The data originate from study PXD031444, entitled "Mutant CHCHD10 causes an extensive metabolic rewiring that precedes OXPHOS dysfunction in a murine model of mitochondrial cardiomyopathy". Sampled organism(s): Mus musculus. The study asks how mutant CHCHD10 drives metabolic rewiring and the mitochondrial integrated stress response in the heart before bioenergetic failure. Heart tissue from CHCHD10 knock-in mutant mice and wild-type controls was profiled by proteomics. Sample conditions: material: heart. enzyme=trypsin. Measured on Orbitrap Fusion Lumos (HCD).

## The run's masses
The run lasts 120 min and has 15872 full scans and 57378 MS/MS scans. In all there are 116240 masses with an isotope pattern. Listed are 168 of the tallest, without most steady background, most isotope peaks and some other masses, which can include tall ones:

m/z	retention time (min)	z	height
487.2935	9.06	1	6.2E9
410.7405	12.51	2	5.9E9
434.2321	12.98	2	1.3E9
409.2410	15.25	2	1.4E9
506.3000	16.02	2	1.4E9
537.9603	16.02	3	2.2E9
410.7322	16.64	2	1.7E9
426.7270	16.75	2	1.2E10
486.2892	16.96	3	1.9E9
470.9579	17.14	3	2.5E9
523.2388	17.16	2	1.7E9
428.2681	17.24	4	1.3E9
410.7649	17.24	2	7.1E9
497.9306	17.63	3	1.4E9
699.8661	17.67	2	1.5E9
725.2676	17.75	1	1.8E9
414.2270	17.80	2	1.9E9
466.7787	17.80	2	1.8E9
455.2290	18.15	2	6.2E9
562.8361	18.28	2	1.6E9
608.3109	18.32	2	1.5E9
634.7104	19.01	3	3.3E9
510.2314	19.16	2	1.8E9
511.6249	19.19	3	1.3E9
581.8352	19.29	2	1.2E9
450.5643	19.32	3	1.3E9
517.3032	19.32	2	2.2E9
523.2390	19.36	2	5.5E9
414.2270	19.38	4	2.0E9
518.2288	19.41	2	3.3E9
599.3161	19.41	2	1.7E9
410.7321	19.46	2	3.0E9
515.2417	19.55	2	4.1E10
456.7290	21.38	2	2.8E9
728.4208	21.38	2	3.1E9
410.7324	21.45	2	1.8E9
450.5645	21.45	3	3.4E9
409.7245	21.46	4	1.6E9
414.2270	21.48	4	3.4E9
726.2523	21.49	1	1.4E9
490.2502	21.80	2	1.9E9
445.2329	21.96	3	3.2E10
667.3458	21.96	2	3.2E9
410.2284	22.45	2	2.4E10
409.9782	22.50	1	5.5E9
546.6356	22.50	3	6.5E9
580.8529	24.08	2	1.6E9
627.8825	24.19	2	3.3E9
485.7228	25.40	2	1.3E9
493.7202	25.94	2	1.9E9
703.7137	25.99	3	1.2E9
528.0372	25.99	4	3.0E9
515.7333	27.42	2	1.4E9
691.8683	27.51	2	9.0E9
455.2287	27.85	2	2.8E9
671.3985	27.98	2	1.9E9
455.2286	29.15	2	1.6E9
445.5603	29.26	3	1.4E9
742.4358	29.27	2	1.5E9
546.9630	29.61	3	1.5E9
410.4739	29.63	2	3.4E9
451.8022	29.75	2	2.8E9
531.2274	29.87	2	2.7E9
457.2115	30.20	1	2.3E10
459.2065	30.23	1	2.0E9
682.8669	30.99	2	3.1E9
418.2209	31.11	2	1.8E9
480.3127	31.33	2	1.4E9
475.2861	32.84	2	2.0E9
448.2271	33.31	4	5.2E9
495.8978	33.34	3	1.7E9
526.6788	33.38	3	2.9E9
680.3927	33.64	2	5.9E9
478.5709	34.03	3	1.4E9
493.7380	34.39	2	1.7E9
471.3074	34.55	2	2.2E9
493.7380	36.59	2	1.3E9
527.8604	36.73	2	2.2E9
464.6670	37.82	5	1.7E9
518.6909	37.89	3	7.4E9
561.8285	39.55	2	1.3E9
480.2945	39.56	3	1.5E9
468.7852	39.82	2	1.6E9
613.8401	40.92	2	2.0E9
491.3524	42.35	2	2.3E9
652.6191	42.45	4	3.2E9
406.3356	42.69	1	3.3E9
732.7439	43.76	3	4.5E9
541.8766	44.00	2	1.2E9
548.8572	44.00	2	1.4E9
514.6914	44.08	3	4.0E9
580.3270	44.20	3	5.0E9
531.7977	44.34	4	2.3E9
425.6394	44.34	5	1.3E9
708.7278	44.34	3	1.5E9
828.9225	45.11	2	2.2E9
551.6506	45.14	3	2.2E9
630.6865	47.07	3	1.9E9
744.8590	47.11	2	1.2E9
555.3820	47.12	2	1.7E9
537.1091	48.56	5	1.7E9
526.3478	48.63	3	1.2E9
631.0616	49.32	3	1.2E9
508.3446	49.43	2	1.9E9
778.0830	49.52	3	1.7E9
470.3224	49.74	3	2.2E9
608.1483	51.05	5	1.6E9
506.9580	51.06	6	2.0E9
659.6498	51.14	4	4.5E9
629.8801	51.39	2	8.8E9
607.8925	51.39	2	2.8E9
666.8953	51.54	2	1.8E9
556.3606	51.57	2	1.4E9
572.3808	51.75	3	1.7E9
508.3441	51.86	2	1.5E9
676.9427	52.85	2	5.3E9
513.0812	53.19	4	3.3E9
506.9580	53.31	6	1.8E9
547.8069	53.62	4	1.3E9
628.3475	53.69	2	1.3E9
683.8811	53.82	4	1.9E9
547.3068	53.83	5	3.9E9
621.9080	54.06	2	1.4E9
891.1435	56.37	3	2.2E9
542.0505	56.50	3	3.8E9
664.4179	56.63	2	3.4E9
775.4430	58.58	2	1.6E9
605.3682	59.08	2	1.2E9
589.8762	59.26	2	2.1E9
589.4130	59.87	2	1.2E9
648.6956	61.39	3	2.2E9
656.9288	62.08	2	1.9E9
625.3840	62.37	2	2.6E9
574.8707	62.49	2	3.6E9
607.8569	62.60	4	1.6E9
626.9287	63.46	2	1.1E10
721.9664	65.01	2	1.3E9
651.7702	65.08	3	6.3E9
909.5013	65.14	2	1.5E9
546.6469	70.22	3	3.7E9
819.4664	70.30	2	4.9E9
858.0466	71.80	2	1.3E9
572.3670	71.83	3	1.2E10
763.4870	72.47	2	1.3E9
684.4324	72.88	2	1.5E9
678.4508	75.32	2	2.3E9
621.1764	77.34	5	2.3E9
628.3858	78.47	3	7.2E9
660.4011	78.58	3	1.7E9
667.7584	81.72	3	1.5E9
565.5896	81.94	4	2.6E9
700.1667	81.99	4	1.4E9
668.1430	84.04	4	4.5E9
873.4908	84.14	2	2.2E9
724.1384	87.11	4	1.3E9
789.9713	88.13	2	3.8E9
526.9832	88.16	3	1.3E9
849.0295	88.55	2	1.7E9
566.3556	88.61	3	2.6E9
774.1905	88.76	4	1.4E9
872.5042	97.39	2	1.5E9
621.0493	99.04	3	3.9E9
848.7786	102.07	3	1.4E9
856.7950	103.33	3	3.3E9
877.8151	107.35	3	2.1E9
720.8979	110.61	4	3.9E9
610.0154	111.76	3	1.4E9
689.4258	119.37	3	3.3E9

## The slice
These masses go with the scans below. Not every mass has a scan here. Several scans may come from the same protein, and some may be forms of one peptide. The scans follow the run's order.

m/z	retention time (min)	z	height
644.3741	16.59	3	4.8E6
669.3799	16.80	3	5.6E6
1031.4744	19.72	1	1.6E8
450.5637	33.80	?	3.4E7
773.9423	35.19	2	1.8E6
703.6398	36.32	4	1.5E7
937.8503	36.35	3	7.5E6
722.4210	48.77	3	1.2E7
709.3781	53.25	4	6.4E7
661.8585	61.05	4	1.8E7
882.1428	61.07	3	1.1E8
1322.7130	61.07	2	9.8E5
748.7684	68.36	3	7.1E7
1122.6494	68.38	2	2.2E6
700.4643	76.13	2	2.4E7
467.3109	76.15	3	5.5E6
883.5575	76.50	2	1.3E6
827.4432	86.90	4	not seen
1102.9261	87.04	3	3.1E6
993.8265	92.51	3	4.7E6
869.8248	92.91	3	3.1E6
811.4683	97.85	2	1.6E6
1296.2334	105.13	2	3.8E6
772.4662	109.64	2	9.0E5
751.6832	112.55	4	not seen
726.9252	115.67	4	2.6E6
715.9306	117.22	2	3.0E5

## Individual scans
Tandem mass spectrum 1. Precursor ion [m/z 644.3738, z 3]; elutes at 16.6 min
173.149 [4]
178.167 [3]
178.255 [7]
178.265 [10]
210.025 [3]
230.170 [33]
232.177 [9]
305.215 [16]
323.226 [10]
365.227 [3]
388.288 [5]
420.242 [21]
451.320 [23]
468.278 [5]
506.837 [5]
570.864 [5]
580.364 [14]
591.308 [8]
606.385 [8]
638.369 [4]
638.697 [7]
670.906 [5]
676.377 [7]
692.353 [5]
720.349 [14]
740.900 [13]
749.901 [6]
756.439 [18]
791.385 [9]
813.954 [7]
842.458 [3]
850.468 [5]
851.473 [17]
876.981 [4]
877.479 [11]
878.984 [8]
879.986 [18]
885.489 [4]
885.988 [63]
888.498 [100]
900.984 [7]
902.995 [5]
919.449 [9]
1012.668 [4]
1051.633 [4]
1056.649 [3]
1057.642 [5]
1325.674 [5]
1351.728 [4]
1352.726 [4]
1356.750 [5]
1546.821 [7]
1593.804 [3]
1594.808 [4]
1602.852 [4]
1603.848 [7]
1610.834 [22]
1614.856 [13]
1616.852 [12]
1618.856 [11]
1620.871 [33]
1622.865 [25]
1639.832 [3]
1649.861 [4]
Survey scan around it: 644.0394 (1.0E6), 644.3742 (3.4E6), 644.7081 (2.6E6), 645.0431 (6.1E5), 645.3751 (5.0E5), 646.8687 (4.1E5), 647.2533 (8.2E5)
Fragment annotation:
ion	m/z
y1	451.320
y2	580.364
y3	1012.668
y3^2+	506.837
y4^2+	570.864
y5^2+	606.385
y6^2+	670.906
y8^2+	756.439
b1	420.242
b3	591.308
b4	720.349
b5	791.385
b6	919.449
b7^2+	676.377
b8^2+	740.900
a4	692.353
precursor-H2O^3+	638.369
precursor-NH3^3+	638.697
cleaved tag	305.215
Suggested sequence: [+304.2071]-N[+0.9840]GNEAQK[+304.2071]EK[+304.2071]
Reliability: firm
Could also be: none close
From: Isovaleryl-CoA dehydrogenase, mitochondrial (Ivd, Q9JHI5)

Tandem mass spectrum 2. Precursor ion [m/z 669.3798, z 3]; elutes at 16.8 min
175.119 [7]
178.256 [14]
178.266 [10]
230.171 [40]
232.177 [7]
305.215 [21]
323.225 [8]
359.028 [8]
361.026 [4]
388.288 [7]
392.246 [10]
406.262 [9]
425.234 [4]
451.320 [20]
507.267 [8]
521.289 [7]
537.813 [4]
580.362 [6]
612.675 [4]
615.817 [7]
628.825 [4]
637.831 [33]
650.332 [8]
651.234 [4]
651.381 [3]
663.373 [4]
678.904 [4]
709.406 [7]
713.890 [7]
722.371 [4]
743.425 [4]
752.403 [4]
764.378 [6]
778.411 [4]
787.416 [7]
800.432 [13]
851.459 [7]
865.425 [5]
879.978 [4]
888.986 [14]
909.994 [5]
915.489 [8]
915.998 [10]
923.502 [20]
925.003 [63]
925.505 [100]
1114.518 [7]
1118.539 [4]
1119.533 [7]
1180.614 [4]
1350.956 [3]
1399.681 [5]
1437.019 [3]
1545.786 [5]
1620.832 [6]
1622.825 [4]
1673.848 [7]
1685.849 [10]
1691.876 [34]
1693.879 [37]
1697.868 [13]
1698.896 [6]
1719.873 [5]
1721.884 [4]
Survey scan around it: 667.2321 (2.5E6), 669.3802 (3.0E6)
Fragment annotation:
ion	m/z
y1	451.320
y2	580.362
y3	709.406
y6^2+	678.904
y7^2+	743.425
b1	392.246
b2	521.289
b3	650.332
b4	764.378
b5	865.425
b7^2+	713.890
b8^2+	778.411
precursor-H2O^3+	663.373
cleaved tag	305.215
Suggested sequence: [+304.2071]-SEENTK[+304.2071]EEK[+304.2071]
Reliability: good
Could also be: none close
From: Hsc70-interacting protein (St13, Q99L47)

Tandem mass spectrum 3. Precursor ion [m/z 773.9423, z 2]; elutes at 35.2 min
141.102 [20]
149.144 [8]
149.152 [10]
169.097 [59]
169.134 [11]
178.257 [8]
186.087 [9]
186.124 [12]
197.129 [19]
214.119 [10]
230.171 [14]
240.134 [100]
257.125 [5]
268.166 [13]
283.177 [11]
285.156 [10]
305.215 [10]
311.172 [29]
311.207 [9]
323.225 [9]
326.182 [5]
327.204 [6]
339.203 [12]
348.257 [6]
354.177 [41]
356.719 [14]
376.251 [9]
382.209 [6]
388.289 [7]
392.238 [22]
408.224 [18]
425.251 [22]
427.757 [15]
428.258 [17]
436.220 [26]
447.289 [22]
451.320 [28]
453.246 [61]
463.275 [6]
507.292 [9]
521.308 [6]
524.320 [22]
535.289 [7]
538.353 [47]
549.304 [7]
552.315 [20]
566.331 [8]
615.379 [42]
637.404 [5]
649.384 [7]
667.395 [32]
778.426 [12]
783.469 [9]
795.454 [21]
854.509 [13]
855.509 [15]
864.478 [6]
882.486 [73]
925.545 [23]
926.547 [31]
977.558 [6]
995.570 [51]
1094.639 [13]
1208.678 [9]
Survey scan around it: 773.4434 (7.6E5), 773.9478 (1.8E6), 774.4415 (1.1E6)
Fragment annotation:
ion	m/z
y1	451.320
y2	538.353
y3	667.395
y4	795.454
y5	882.486
y6	995.570
y7	1094.639
y8	1208.678
b2	197.129
b3	268.166
b4	339.203
b5	453.246
b6	552.315
y3-H2O	649.384
y4-NH3	778.426
y5-H2O	864.478
y6-H2O	977.558
b5-NH3	436.220
b6-NH3	535.289
a2	169.134
a4	311.207
a5	425.251
a6	524.320
internal-PAA	240.134
internal-AAN	257.125
internal-ANV	285.156
internal-NVL	327.204
internal-PAAN	354.177
internal-PAANVL	566.331
cleaved tag	305.215
Suggested sequence: VPAANVLSQESK[+304.2071]
Reliability: firm
Could also be: none close
From: Isovaleryl-CoA dehydrogenase, mitochondrial (Ivd, Q9JHI5)

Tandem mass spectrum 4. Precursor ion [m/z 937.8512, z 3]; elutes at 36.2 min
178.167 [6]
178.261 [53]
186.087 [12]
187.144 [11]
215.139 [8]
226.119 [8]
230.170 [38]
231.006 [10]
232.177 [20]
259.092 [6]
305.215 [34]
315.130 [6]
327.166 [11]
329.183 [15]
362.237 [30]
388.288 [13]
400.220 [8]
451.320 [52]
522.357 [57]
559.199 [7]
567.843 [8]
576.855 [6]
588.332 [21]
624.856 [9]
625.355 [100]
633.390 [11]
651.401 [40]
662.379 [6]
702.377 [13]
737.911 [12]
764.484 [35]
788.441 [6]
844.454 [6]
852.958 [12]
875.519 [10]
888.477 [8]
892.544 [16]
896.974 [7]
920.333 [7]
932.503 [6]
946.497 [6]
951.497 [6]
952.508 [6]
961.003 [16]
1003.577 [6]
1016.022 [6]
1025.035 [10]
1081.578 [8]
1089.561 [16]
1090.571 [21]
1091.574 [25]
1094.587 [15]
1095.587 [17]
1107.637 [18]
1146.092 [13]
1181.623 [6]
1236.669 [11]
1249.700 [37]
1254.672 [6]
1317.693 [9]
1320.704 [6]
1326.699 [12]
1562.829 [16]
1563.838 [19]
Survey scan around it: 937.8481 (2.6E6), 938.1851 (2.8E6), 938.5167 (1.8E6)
Fragment annotation:
ion	m/z
y1	451.320
y2	522.357
y3	651.401
y4	764.484
y5	892.544
y7	1107.637
y8	1236.669
y11	1562.829
b1	362.237
b3	588.332
b4	702.377
b5^2+	567.843
b6	1249.700
b6^2+	625.355
b8^2+	737.911
b9^2+	788.441
b10^2+	852.958
y3-H2O	633.390
y5-NH3	875.519
y6-NH3	1003.577
y9-NH3	1320.704
b12-H2O^2+	951.497
b13-NH3^2+	1016.022
internal-PQ	226.119
internal-PQT	327.166
internal-NK[+304.2071]D	662.379
internal-PENK[+304.2071]D	888.477
cleaved tag	305.215
y11 M+1	1563.838
Suggested sequence: [+304.2071]-GPENK[+304.2071]DPQTESQQLEAK[+304.2071]
Reliability: firm
Could also be: none close
From: BAG family molecular chaperone regulator 3 (Bag3, Q9JLV1)

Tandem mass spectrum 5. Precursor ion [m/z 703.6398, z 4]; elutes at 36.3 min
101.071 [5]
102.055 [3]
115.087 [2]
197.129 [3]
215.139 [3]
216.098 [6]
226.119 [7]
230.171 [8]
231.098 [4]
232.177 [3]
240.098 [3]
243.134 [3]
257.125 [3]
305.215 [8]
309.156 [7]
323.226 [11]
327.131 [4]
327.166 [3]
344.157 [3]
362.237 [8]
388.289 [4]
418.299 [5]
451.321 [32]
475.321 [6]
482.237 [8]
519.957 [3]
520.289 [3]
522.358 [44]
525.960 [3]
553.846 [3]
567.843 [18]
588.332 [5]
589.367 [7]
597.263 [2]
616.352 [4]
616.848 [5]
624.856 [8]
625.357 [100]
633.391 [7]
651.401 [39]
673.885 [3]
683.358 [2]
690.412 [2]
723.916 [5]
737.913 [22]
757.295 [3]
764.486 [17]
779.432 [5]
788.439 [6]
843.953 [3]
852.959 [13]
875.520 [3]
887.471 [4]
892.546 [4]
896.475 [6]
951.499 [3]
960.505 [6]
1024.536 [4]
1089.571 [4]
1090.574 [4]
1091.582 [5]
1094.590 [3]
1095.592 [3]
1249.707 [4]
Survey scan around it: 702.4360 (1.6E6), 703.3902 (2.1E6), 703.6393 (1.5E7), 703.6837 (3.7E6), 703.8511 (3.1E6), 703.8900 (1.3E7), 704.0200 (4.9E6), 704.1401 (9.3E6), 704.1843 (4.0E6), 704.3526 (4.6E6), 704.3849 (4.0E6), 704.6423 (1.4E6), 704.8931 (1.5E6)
Same neutral mass as scan 4, at another charge and at about the same time. Shared peaks include that scan's b8^2+, b9^2+, b10^2+, y1, y2, y3, y4 and y5.
Fragment annotation:
ion	m/z
y1	451.321
y2	522.358
y3	651.401
y4	764.486
y5	892.546
b1	362.237
b3	588.332
b5^2+	567.843
b6	1249.707
b6^2+	625.357
b7^2+	673.885
b8^2+	737.913
b9^2+	788.439
b10^2+	852.959
b11^2+	896.475
b12^2+	960.505
b13^2+	1024.536
y3-H2O	633.391
y5-NH3	875.520
b6-H2O^2+	616.352
b6-NH3^2+	616.848
b9-H2O^2+	779.432
b10-H2O^2+	843.953
b11-H2O^2+	887.471
b12-H2O^2+	951.499
internal-LE-CO	215.139
internal-SQ	216.098
internal-PQ	226.119
internal-TE	231.098
internal-LE	243.134
internal-QQ	257.125
internal-PQT-H2O	309.156
internal-PQT	327.166
internal-SQQ	344.157
imm. Q	101.071
imm. E	102.055
cleaved tag	305.215
Suggested sequence: [+304.2071]-GPENK[+304.2071]DPQTESQQLEAK[+304.2071]
Reliability: firm
Could also be: none close
From: BAG family molecular chaperone regulator 3 (Bag3, Q9JLV1)

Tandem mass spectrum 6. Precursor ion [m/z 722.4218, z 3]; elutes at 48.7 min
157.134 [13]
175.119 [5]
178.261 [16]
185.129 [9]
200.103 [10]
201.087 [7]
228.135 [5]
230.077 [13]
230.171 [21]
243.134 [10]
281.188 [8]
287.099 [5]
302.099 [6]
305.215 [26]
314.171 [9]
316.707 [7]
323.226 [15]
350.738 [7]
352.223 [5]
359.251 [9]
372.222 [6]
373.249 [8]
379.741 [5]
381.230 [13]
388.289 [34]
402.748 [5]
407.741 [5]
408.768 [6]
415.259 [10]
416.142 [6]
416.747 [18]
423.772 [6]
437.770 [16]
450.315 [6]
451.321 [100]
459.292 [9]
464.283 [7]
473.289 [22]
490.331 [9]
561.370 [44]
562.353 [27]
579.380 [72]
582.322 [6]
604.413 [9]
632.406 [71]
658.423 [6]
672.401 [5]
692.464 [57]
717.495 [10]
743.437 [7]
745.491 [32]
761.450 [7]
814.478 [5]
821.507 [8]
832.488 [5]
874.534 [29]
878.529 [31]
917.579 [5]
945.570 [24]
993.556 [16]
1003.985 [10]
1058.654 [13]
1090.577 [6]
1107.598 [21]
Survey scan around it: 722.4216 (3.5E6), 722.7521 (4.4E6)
Fragment annotation:
ion	m/z
y1	451.321
y2	579.380
y3	692.464
y4	821.507
y5	878.529
y6	993.556
y7	1107.598
b2	490.331
b3	561.370
b3^2+	281.188
b4	632.406
b4^2+	316.707
b5	745.491
b5^2+	373.249
b6	874.534
b6^2+	437.770
b7	945.570
b7^2+	473.289
b8	1058.654
y2-NH3	562.353
y4-NH3^2+	402.748
y7-NH3	1090.577
b7-H2O^2+	464.283
a4	604.413
a5	717.495
a7	917.579
internal-AI-CO	157.134
internal-AI	185.129
internal-GAA	200.103
internal-EA	201.087
internal-LN	228.135
internal-ND	230.077
internal-IE	243.134
internal-NDG	287.099
internal-DGE	302.099
internal-AIE	314.171
internal-NDGE	416.142
cleaved tag	305.215
Suggested sequence: K[+304.2071]GAAIEALNDGELQK[+304.2071]
Reliability: good
Could also be: [+304.2071]-KGAAIEALNDGELQK[+304.2071] (speculative)
From: Hsc70-interacting protein (St13, Q99L47)

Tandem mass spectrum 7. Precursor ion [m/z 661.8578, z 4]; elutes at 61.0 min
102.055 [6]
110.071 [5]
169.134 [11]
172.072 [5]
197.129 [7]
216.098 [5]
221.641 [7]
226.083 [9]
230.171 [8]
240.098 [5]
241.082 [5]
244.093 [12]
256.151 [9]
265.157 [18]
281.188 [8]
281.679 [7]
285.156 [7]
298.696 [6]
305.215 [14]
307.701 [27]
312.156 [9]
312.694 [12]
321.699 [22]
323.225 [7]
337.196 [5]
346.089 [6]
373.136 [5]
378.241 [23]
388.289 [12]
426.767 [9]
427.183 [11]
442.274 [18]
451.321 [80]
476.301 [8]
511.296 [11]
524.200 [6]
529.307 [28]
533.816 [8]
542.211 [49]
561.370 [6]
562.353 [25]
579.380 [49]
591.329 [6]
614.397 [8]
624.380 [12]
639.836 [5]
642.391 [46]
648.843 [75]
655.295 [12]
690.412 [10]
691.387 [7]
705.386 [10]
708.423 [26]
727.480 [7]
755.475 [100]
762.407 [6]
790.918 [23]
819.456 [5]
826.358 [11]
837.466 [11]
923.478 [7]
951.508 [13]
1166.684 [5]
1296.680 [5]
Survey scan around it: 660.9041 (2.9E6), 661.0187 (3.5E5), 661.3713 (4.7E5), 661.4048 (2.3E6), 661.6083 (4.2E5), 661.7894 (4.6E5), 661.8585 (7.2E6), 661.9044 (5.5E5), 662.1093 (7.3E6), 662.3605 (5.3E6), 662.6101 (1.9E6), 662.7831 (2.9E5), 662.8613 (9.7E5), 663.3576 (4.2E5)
Fragment annotation:
ion	m/z
y1	451.321
y2	579.380
y3	708.423
y4	837.466
y5	951.508
b1	442.274
b1^2+	221.641
b2	529.307
b2^2+	265.157
b3	642.391
b3^2+	321.699
b4	755.475
b4^2+	378.241
b5^2+	426.767
b6^2+	476.301
b7^2+	533.816
b8^2+	591.329
b9	1296.680
b9^2+	648.843
b10^2+	705.386
b11^2+	762.407
b12^2+	790.918
y2-H2O	561.370
y2-NH3	562.353
y2-NH3^2+	281.679
y3-H2O	690.412
y4-H2O	819.456
b2-H2O	511.296
b2-H2O^2+	256.151
b3-H2O	624.380
b3-H2O^2+	312.694
b9-H2O^2+	639.836
a3	614.397
a4	727.480
internal-PV-CO	169.134
internal-NG	172.072
internal-PV	197.129
internal-NE-CO	216.098
internal-NE-H2O	226.083
internal-NE	244.093
internal-ING	285.156
internal-PVD	312.156
internal-DDD	346.089
internal-NEE	373.136
internal-PVDD	427.183
internal-PVDDD	542.211
internal-PVDDDI	655.295
imm. E	102.055
imm. H	110.071
cleaved tag	305.215
Suggested sequence: [+304.2071]-HSILPVDDDINGLNEEQK[+304.2071]
Reliability: firm
Could also be: none close
From: Isovaleryl-CoA dehydrogenase, mitochondrial (Ivd, Q9JHI5)

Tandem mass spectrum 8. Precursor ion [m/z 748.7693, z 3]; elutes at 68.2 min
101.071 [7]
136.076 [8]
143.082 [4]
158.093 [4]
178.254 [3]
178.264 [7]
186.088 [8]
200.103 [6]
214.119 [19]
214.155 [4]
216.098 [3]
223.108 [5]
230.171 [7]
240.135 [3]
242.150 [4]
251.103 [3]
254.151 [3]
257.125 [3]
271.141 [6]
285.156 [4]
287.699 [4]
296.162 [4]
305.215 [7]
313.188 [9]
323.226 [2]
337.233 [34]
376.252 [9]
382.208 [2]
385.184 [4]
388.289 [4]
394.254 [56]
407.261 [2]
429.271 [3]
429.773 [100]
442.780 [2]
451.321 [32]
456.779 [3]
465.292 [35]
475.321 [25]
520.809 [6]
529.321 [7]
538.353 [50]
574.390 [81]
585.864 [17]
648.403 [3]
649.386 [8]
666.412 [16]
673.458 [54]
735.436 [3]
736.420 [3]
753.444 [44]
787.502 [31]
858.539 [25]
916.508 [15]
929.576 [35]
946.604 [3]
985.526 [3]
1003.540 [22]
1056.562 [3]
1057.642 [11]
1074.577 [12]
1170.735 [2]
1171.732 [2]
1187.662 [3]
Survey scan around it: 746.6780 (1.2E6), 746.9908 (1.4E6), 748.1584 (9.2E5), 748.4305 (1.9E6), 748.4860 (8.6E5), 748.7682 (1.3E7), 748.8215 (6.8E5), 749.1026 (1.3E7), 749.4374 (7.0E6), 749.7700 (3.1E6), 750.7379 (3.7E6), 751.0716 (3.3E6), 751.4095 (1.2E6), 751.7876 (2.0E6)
Fragment annotation:
ion	m/z
y1	451.321
y2	538.353
y3	666.412
y4	753.444
y5	916.508
y6	1003.540
y7	1074.577
y8	1187.662
b1	376.252
b2	475.321
b3	574.390
b4	673.458
b5	787.502
b6	858.539
b7	929.576
b8	1057.642
y3-H2O	648.403
y3-NH3	649.386
y4-H2O	735.436
y4-NH3	736.420
y6-H2O	985.526
y7-H2O	1056.562
internal-AA	143.082
internal-NA-CO	158.093
internal-NA	186.088
internal-AQ	200.103
internal-VN	214.119
internal-QL-CO	214.155
internal-SQ	216.098
internal-SY-CO	223.108
internal-QL	242.150
internal-SY	251.103
internal-NAA	257.125
internal-AAQ	271.141
internal-VNA	285.156
internal-VVN	313.188
internal-NAAQ	385.184
imm. Q	101.071
imm. Y	136.076
cleaved tag	305.215
Suggested sequence: [+304.2071]-AVVVNAAQLASYSQSK[+304.2071]
Reliability: firm
Could also be: none close
From: Mitochondrial 2-oxoglutarate/malate carrier protein (Slc25a11, Q9CR62)

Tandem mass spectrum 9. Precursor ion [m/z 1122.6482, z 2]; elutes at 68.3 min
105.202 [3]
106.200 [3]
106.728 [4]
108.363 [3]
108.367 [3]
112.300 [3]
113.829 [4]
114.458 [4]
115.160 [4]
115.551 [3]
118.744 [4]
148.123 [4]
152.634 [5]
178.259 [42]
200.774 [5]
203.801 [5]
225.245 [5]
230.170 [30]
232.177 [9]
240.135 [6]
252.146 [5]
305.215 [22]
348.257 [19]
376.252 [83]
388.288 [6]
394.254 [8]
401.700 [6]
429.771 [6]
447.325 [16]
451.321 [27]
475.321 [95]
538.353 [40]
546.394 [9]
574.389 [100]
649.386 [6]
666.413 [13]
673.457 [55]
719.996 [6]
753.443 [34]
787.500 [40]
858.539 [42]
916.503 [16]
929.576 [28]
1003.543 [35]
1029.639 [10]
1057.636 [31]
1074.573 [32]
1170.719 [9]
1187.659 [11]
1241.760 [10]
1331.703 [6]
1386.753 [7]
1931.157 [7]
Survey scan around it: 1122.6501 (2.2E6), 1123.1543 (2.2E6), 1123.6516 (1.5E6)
The same neutral mass as scan 8, at another charge and at about the same time. The peaks in common include scan 8's y1, y2, y3, y4, y5, y6, y7 and y8.
Fragment annotation:
ion	m/z
y1	451.321
y2	538.353
y3	666.413
y4	753.443
y5	916.503
y6	1003.543
y7	1074.573
y8	1187.659
y10	1386.753
b1	376.252
b2	475.321
b3	574.389
b4	673.457
b5	787.500
b6	858.539
b7	929.576
b8	1057.636
b9	1170.719
b10	1241.760
y3-NH3	649.386
a1	348.257
a2	447.325
a3	546.394
a8	1029.639
cleaved tag	305.215
Suggested sequence: [+304.2071]-AVVVNAAQLASYSQSK[+304.2071]
Reliability: firm
Could also be: none close
From: Mitochondrial 2-oxoglutarate/malate carrier protein (Slc25a11, Q9CR62)

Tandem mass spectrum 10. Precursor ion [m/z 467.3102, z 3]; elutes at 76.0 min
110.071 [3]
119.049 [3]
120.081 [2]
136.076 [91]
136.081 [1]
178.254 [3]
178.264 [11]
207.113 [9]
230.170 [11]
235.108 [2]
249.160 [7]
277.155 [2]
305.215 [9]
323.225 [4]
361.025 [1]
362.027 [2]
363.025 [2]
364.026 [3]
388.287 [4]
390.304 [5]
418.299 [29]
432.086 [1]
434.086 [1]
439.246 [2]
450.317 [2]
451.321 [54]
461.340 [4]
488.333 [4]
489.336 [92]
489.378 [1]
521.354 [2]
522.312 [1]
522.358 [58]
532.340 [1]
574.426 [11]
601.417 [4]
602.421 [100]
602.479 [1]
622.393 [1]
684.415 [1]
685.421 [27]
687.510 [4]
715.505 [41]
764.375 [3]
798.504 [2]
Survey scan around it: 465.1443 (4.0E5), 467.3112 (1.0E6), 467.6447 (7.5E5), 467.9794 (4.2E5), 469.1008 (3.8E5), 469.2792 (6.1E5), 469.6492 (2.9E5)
Fragment annotation:
ion	m/z
y1	451.321
y2	522.358
y3	685.421
y4	798.504
b1	418.299
b2	489.336
b3	602.421
b4	715.505
a1	390.304
a2	461.340
a3	574.426
a4	687.510
internal-YA-CO	207.113
internal-YA	235.108
internal-LY-CO	249.160
internal-LY	277.155
imm. Y	136.076
cleaved tag	305.215
Suggested sequence: [+304.2071]-LAILYAK[+304.2071]
Reliability: firm
Could also be: none close
From: Hsc70-interacting protein (St13, Q99L47)

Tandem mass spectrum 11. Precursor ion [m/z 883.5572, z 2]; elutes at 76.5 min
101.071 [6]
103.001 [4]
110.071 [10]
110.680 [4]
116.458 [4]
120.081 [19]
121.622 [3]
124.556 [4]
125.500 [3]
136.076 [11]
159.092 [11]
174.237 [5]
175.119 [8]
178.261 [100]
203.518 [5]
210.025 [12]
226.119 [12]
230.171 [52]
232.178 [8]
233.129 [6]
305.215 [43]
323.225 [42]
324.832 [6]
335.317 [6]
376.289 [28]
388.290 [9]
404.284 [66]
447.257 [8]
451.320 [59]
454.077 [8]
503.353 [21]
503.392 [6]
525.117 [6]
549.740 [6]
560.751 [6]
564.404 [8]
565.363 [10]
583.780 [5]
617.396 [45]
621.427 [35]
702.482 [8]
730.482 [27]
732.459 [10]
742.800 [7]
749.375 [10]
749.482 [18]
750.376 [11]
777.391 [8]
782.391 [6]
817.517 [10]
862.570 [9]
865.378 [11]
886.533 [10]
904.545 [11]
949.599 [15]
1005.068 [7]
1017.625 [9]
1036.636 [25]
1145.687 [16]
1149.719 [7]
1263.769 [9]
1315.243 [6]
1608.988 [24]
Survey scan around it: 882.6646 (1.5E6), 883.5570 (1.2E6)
Fragment annotation:
ion	m/z
y1	451.320
y2	564.404
y3	621.427
y4	749.482
y5	862.570
y6	949.599
y7	1036.636
y8	1149.719
y9	1263.769
b1	404.284
b2	503.353
b3	617.396
b4	730.482
b5	817.517
b6	904.545
b7	1017.625
b8	1145.687
y4-NH3	732.459
b6-H2O	886.533
a1	376.289
a4	702.482
imm. Q	101.071
cleaved tag	305.215
Suggested sequence: [+304.2071]-VVNISSLQGLK[+304.2071]
Reliability: firm
Could also be: none close
From: Carbonyl reductase [NADPH] 3 (Cbr3, Q8K354)

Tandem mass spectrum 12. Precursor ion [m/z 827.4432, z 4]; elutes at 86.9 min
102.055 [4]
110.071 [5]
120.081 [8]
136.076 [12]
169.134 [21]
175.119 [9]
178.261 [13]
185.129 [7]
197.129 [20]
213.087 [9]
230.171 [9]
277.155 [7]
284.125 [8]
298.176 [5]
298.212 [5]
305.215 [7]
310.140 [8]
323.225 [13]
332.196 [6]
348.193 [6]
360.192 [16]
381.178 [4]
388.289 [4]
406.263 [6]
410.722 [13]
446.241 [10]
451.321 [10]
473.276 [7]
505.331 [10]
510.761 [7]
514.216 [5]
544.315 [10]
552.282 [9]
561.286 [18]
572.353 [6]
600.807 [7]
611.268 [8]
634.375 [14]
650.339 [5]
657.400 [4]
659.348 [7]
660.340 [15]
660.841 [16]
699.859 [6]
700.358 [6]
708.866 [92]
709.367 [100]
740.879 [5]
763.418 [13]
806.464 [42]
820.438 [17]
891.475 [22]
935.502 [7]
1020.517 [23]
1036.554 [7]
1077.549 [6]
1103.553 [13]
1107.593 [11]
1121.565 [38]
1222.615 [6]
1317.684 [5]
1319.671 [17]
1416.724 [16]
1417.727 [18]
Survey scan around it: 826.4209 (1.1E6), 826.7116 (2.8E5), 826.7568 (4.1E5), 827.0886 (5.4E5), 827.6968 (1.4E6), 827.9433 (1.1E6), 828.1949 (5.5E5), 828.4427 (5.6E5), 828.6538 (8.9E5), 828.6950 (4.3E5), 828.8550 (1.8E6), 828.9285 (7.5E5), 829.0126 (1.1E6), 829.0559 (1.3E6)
Fragment annotation:
ion	m/z
y1	175.119
y5	572.353
y7	806.464
y8	935.502
y9	1036.554
y10	1107.593
y11	1222.615
y12	1319.671
y12^2+	660.340
y13	1416.724
y13^2+	708.866
b1	406.263
b2	505.331
b3	634.375
b4	763.418
b5	820.438
b6	891.475
b7	1020.517
b8	1121.565
b10	1317.684
y13-H2O^2+	699.859
y13-NH3^2+	700.358
b8-H2O	1103.553
internal-PV-CO	169.134
internal-LA	185.129
internal-PV	197.129
internal-PD	213.087
internal-YL	277.155
internal-PDA	284.125
internal-TPV	298.176
internal-LAL	298.212
internal-PPD	310.140
internal-YLA	348.193
internal-PVY	360.192
internal-PPDA	381.178
internal-PVYL	473.276
internal-PDATE	514.216
internal-PVYLA	544.315
internal-PPDATE	611.268
internal-PVYLAL	657.400
imm. E	102.055
imm. H	110.071
imm. Y	136.076
cleaved tag	305.215
y12^2+ M+1	660.841
y13^2+ M+1	709.367
y13 M+1	1417.727
Suggested sequence: [+304.2071]-TVEEGAETPVYLALLPPDATEPHGQLVR
Reliability: firm
Could also be: none close
From: Carbonyl reductase [NADPH] 3 (Cbr3, Q8K354)

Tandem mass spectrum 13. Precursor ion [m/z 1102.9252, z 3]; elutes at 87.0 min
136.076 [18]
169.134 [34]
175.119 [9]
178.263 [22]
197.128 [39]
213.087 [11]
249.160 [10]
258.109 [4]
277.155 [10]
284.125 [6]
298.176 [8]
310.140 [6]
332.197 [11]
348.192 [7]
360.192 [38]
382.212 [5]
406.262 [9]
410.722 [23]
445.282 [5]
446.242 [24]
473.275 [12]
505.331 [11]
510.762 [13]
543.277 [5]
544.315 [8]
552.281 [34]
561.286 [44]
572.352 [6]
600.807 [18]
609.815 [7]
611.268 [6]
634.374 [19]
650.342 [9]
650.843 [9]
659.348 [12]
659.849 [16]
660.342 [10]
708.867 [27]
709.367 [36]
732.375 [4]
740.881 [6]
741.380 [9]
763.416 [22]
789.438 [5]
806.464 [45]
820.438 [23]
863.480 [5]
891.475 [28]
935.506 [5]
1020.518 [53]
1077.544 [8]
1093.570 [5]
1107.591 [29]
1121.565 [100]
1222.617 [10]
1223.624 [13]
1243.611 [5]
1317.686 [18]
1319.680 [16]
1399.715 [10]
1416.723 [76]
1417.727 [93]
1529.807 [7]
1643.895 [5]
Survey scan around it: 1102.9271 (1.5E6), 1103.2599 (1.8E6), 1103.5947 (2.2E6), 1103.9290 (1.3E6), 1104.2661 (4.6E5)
Same neutral mass as scan 12, at another charge and at about the same time. Shared peaks include that scan's y7, y8, y10, y11, y12, y12^2+, y13 and y13^2+.
Fragment annotation:
ion	m/z
y1	175.119
y5	572.352
y7	806.464
y8	935.506
y10	1107.591
y11	1222.617
y12	1319.680
y12^2+	660.342
y13	1416.723
y13^2+	708.867
y14	1529.807
b1	406.262
b2	505.331
b3	634.374
b4	763.416
b5	820.438
b6	891.475
b7	1020.518
b8	1121.565
b10	1317.686
y7-NH3	789.438
a6	863.480
a8	1093.570
internal-PV-CO	169.134
internal-PV	197.128
internal-PD	213.087
internal-YL-CO	249.160
internal-EGA	258.109
internal-YL	277.155
internal-PDA	284.125
internal-TPV	298.176
internal-PPD	310.140
internal-YLA	348.192
internal-PVY	360.192
internal-PVYL	473.275
internal-PVYLA	544.315
internal-PPDATE	611.268
imm. Y	136.076
y13^2+ M+1	709.367
y11 M+1	1223.624
y13 M+1	1417.727
Suggested sequence: [+304.2071]-TVEEGAETPVYLALLPPDATEPHGQLVR
Reliability: firm
Could also be: none close
From: Carbonyl reductase [NADPH] 3 (Cbr3, Q8K354)

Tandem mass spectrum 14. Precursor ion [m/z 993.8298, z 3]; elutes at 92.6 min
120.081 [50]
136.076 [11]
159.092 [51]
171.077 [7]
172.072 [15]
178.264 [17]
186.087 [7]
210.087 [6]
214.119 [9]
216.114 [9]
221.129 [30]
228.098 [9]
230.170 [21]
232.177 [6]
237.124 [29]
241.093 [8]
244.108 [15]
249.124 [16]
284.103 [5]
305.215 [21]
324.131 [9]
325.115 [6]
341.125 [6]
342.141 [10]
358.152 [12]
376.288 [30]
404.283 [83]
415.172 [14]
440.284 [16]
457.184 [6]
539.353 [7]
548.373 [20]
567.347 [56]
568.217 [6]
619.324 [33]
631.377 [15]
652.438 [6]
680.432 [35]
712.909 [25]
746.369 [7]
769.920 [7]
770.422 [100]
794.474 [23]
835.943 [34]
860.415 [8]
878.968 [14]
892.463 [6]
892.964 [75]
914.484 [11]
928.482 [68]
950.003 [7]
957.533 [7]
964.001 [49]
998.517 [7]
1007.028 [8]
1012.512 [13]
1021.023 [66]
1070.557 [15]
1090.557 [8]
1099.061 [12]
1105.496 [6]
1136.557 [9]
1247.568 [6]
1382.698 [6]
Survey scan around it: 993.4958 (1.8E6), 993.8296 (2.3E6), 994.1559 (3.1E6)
Fragment annotation: none made
Suggested sequence: unknown

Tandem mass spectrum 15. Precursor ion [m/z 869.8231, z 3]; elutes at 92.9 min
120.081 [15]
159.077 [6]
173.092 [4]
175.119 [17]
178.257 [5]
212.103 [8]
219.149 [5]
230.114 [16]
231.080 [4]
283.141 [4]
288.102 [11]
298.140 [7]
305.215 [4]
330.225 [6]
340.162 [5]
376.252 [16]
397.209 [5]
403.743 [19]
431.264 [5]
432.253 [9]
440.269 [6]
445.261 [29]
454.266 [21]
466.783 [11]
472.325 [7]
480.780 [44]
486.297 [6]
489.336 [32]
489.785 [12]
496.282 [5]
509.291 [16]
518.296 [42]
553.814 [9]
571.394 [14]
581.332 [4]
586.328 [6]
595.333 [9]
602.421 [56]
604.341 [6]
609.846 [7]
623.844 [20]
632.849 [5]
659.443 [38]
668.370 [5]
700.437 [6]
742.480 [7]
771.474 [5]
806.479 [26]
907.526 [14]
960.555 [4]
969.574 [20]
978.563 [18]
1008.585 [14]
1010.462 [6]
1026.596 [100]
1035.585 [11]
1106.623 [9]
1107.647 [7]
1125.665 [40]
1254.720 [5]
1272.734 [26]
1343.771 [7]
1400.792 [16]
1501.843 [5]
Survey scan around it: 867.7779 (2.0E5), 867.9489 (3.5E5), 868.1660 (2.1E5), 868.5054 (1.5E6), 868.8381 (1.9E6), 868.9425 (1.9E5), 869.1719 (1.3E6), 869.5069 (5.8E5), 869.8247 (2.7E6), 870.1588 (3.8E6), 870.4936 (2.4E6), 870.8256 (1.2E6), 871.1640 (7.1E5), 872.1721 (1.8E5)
Fragment annotation:
ion	m/z
y1	175.119
y4	472.325
y5	571.394
y6	700.437
y7	771.474
y9	969.574
y10	1026.596
y11	1125.665
y12	1272.734
y13	1343.771
y14	1400.792
y15	1501.843
b1	376.252
b2	489.336
b3	602.421
b4	659.443
b5	806.479
b6	907.526
b7	978.563
b8	1035.585
b9	1106.623
y10-H2O	1008.585
y11-H2O	1107.647
y12-H2O	1254.720
b5-CH4SO	742.480
b7-H2O	960.555
internal-TG	159.077
internal-TA	173.092
internal-TAG-H2O	212.103
internal-TAG	230.114
internal-PAE	298.140
internal-PAEV	397.209
internal-PAEVAL	581.332
imm. F	120.081
cleaved tag	305.215
Suggested sequence: [+304.2071]-ALIGM[+15.9949]TAGATGAFVGTPAEVALIR
Reliability: firm
Could also be: none close
From: Mitochondrial 2-oxoglutarate/malate carrier protein (Slc25a11, Q9CR62)

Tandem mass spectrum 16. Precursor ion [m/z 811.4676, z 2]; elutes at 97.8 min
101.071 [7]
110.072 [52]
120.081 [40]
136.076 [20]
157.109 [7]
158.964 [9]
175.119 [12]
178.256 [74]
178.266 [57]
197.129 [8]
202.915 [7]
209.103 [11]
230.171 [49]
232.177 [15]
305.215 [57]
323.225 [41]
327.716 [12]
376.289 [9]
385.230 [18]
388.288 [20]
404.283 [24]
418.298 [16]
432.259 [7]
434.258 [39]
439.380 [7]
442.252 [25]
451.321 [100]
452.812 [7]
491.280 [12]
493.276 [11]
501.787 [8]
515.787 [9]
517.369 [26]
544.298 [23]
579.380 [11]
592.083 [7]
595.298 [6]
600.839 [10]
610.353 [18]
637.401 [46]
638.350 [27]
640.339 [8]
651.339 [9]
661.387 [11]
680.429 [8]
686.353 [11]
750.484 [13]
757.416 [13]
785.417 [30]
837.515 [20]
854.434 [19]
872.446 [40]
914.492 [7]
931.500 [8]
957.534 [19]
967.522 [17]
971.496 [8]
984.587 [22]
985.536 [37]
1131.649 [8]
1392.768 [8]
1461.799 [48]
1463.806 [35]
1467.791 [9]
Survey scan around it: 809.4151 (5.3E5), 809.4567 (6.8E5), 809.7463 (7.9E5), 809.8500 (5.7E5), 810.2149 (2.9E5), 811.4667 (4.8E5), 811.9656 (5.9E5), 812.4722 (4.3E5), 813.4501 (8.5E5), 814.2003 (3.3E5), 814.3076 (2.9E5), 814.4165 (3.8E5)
Fragment annotation:
ion	m/z
y1	451.321
y2	637.401
y3	750.484
y4	837.515
y5	984.587
y6	1131.649
b1	434.258
b2	491.280
b3	638.350
b4	785.417
b5	872.446
b6	985.536
b5-H2O	854.434
b6-H2O	967.522
a3	610.353
a4	757.416
a6	957.534
imm. F	120.081
cleaved tag	305.215
Suggested sequence: [+304.2071]-EGFFSLWK[+304.2071]
Reliability: firm
Could also be: none close
From: Mitochondrial 2-oxoglutarate/malate carrier protein (Slc25a11, Q9CR62)

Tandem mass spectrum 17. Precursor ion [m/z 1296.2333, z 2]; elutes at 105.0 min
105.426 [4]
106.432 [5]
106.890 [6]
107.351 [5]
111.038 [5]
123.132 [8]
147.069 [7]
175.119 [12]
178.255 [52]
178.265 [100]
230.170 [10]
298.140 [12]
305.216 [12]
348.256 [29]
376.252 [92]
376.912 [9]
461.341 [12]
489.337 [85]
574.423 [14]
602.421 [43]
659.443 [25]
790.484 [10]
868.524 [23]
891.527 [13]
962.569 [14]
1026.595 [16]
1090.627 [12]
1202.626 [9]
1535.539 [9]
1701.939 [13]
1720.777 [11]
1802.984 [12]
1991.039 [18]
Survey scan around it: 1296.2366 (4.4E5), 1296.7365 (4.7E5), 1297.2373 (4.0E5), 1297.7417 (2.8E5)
Compared with scan 15, the neutral mass is about 16.00 Da lighter. Recurring here: scan 15's b1, b2, b3, b4, y1 and y10. Moved by the same mass: that scan's b5 to 790.484, b6 to 891.527, b7 to 962.569, b9 to 1090.627.
Fragment annotation:
ion	m/z
y1	175.119
y8	868.524
y10	1026.595
b1	376.252
b2	489.337
b3	602.421
b4	659.443
b5	790.484
b6	891.527
b7	962.569
b9	1090.627
b17-H2O	1802.984
a1	348.256
a2	461.341
a3	574.423
internal-PAE	298.140
cleaved tag	305.216
Suggested sequence: [+304.2071]-ALIGMTAGATGAFVGTPAEVALIR
Reliability: good
Could also be: none close
From: Mitochondrial 2-oxoglutarate/malate carrier protein (Slc25a11, Q9CR62)

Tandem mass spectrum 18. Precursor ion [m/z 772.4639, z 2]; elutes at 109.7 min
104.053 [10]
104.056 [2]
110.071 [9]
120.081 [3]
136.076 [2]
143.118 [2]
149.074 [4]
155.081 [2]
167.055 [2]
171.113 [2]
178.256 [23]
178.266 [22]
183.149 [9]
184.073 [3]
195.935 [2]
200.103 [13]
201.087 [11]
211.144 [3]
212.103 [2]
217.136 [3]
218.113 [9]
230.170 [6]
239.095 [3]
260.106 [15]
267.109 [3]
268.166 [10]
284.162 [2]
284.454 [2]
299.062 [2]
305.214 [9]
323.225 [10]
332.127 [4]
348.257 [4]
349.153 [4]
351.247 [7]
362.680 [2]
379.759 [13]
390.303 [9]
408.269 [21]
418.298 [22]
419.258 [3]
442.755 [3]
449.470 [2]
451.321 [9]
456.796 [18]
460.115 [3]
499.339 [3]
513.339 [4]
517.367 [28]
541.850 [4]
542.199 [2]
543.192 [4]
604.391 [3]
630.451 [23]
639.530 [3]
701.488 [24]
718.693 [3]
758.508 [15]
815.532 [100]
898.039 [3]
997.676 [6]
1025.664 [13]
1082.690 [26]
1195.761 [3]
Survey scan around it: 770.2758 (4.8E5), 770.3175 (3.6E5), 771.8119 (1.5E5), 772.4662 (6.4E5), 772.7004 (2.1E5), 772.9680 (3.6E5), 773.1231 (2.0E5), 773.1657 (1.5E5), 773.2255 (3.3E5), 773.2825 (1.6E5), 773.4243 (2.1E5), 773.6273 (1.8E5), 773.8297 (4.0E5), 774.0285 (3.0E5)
Fragment annotation:
ion	m/z
y2	218.113
y3	349.153
b1	418.298
b2	517.367
b3	630.451
b4	701.488
b5	758.508
b6	815.532
b8	1025.664
b9	1082.690
y2-H2O	200.103
y2-NH3	201.087
y3-NH3	332.127
a1	390.303
a8	997.676
internal-LG-CO	143.118
internal-GP	155.081
internal-LG	171.113
internal-PL-CO	183.149
internal-PL	211.144
internal-GGP	212.103
internal-MQ	260.106
internal-GPL	268.166
imm. M	104.053
cleaved tag	305.214
Suggested sequence: [+304.2071]-LVLAGGPLGIMQA
Reliability: firm
Could also be: none close
From: Isovaleryl-CoA dehydrogenase, mitochondrial (Ivd, Q9JHI5)

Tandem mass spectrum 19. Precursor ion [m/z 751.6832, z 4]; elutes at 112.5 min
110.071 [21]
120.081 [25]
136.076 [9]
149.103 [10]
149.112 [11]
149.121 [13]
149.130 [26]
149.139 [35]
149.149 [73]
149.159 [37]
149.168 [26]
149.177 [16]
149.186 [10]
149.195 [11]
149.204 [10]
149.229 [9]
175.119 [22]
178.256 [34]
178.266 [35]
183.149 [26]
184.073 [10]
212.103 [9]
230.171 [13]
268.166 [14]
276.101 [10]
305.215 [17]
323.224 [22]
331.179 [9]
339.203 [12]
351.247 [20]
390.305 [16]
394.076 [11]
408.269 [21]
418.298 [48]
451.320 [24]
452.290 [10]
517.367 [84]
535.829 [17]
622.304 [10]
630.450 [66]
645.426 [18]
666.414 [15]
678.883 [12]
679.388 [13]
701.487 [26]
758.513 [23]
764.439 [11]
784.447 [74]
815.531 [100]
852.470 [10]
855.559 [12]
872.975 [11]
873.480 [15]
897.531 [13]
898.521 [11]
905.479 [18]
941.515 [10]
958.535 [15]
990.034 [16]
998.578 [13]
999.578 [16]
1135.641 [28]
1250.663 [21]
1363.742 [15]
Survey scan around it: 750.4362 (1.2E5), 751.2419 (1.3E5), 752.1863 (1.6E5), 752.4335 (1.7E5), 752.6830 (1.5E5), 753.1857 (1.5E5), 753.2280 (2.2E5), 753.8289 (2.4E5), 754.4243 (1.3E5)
Against scan 18, the neutral mass is about 1459.79 Da heavier. Shared peaks include that scan's b1, b2, b3, b4, b5 and b6.
Fragment annotation:
ion	m/z
y1	175.119
y6	784.447
y7	897.531
y8	998.578
y9	1135.641
y10	1250.663
y11	1363.742
y17^2+	990.034
b1	418.298
b2	517.367
b3	630.450
b4	701.487
b5	758.513
b6	815.531
a1	390.305
internal-GGP	212.103
internal-GPL	268.166
internal-M[+15.9949]Q	276.101
imm. H	110.071
imm. Y	136.076
cleaved tag	305.215
y8 M+1	999.578
Suggested sequence: [+304.2071]-LVLAGGPLGIM[+15.9949]QAVLDHTIPYLHVR
Reliability: firm
Could also be: none close
From: Isovaleryl-CoA dehydrogenase, mitochondrial (Ivd, Q9JHI5)

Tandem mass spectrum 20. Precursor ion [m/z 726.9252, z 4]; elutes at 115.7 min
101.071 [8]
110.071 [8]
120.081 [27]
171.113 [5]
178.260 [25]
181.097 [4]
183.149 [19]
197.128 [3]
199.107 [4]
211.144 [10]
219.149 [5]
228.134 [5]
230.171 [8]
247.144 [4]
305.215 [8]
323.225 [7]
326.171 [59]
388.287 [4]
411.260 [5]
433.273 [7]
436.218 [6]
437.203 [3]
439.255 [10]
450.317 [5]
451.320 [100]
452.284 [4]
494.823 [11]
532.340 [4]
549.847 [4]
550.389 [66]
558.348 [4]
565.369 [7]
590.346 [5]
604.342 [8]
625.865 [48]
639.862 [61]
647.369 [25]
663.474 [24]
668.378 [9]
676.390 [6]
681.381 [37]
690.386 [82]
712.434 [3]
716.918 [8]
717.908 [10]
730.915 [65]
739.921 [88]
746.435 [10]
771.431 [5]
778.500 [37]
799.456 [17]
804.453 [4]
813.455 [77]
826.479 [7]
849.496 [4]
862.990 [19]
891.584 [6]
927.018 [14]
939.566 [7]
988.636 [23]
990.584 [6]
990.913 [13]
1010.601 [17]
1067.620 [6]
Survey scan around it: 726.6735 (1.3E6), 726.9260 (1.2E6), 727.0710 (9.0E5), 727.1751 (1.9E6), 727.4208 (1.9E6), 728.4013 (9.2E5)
Fragment annotation:
ion	m/z
y1	451.320
y2	550.389
y3	663.474
y4	778.500
y5	891.584
y6	988.636
y6^2+	494.823
b1	452.284
b2	565.369
b3	712.434
b5	826.479
b6	939.566
b7	1010.601
b8	1067.620
y7-H2O^2+	549.847
internal-GGL	228.134
internal-PLD	326.171
internal-PLDL	439.255
imm. Q	101.071
imm. F	120.081
cleaved tag	305.215
Suggested sequence: [+304.2071]-FLFGGLAGM[+15.9949]GATVFVQPLDLVK[+304.2071]
Reliability: good
Could also be: none close
From: Mitochondrial 2-oxoglutarate/malate carrier protein (Slc25a11, Q9CR62)

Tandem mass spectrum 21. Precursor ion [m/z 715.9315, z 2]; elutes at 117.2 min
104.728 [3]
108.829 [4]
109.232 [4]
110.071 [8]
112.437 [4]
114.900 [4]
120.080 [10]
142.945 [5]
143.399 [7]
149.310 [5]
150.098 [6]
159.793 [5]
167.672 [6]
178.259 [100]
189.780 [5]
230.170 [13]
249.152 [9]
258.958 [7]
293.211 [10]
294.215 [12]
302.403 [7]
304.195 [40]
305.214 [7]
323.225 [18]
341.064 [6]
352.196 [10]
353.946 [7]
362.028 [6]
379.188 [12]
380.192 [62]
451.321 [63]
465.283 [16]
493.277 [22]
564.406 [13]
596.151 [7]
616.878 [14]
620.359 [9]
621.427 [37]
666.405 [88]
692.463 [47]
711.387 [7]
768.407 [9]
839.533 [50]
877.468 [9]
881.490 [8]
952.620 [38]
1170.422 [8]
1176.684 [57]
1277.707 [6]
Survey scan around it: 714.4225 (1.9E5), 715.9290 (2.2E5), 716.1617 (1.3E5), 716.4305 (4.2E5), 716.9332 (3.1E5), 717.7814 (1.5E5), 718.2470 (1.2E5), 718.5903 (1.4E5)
Fragment annotation: none made
Suggested sequence: unassigned

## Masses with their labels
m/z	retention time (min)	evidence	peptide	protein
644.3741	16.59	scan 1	[+304.2071]-N[+0.9840]GNEAQK[+304.2071]EK[+304.2071]	Ivd
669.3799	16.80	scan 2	[+304.2071]-SEENTK[+304.2071]EEK[+304.2071]	St13
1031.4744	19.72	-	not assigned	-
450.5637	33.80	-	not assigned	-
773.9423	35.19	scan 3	VPAANVLSQESK[+304.2071]	Ivd
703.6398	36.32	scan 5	[+304.2071]-GPENK[+304.2071]DPQTESQQLEAK[+304.2071]	Bag3
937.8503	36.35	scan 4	[+304.2071]-GPENK[+304.2071]DPQTESQQLEAK[+304.2071]	Bag3
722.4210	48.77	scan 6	K[+304.2071]GAAIEALNDGELQK[+304.2071] (site uncertain)	St13
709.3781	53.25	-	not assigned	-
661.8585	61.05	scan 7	[+304.2071]-HSILPVDDDINGLNEEQK[+304.2071]	Ivd
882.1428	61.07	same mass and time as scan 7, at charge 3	[+304.2071]-HSILPVDDDINGLNEEQK[+304.2071]	Ivd
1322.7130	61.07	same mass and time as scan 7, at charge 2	[+304.2071]-HSILPVDDDINGLNEEQK[+304.2071]	Ivd
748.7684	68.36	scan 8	[+304.2071]-AVVVNAAQLASYSQSK[+304.2071]	Slc25a11
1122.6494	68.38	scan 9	[+304.2071]-AVVVNAAQLASYSQSK[+304.2071]	Slc25a11
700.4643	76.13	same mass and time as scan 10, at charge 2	[+304.2071]-LAILYAK[+304.2071]	St13
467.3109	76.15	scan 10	[+304.2071]-LAILYAK[+304.2071]	St13
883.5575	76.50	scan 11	[+304.2071]-VVNISSLQGLK[+304.2071]	Cbr3
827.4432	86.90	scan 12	[+304.2071]-TVEEGAETPVYLALLPPDATEPHGQLVR	Cbr3
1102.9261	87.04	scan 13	[+304.2071]-TVEEGAETPVYLALLPPDATEPHGQLVR	Cbr3
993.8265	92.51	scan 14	not assigned	-
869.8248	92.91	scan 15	[+304.2071]-ALIGM[+15.9949]TAGATGAFVGTPAEVALIR	Slc25a11
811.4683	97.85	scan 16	[+304.2071]-EGFFSLWK[+304.2071]	Slc25a11
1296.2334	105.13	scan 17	[+304.2071]-ALIGMTAGATGAFVGTPAEVALIR	Slc25a11
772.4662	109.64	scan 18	[+304.2071]-LVLAGGPLGIMQA	Ivd
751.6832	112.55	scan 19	[+304.2071]-LVLAGGPLGIM[+15.9949]QAVLDHTIPYLHVR	Ivd
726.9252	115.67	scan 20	[+304.2071]-FLFGGLAGM[+15.9949]GATVFVQPLDLVK[+304.2071]	Slc25a11
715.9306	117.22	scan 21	not assigned	-

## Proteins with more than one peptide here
- Scans 1, 3, 7, 18 and 19: 5 peptides of Isovaleryl-CoA dehydrogenase, mitochondrial (Ivd, Q9JHI5). These scans cover residues 31-48, 141-149, 261-272 and 286-310 of its 424 residues.
- Scans 2, 6 and 10: 3 peptides of Hsc70-interacting protein (St13, Q99L47). These scans cover residues 51-59, 117-131 and 146-152 of its 371 residues.
- Scans 8, 9, 15, 16, 17 and 20: 4 peptides of Mitochondrial 2-oxoglutarate/malate carrier protein (Slc25a11, Q9CR62). These scans cover residues 25-46, 123-146, 191-206 and 273-280 of its 314 residues.
- Scans 11, 12 and 13: 2 peptides of Carbonyl reductase [NADPH] 3 (Cbr3, Q8K354). These scans cover residues 135-145 and 243-270 of its 277 residues.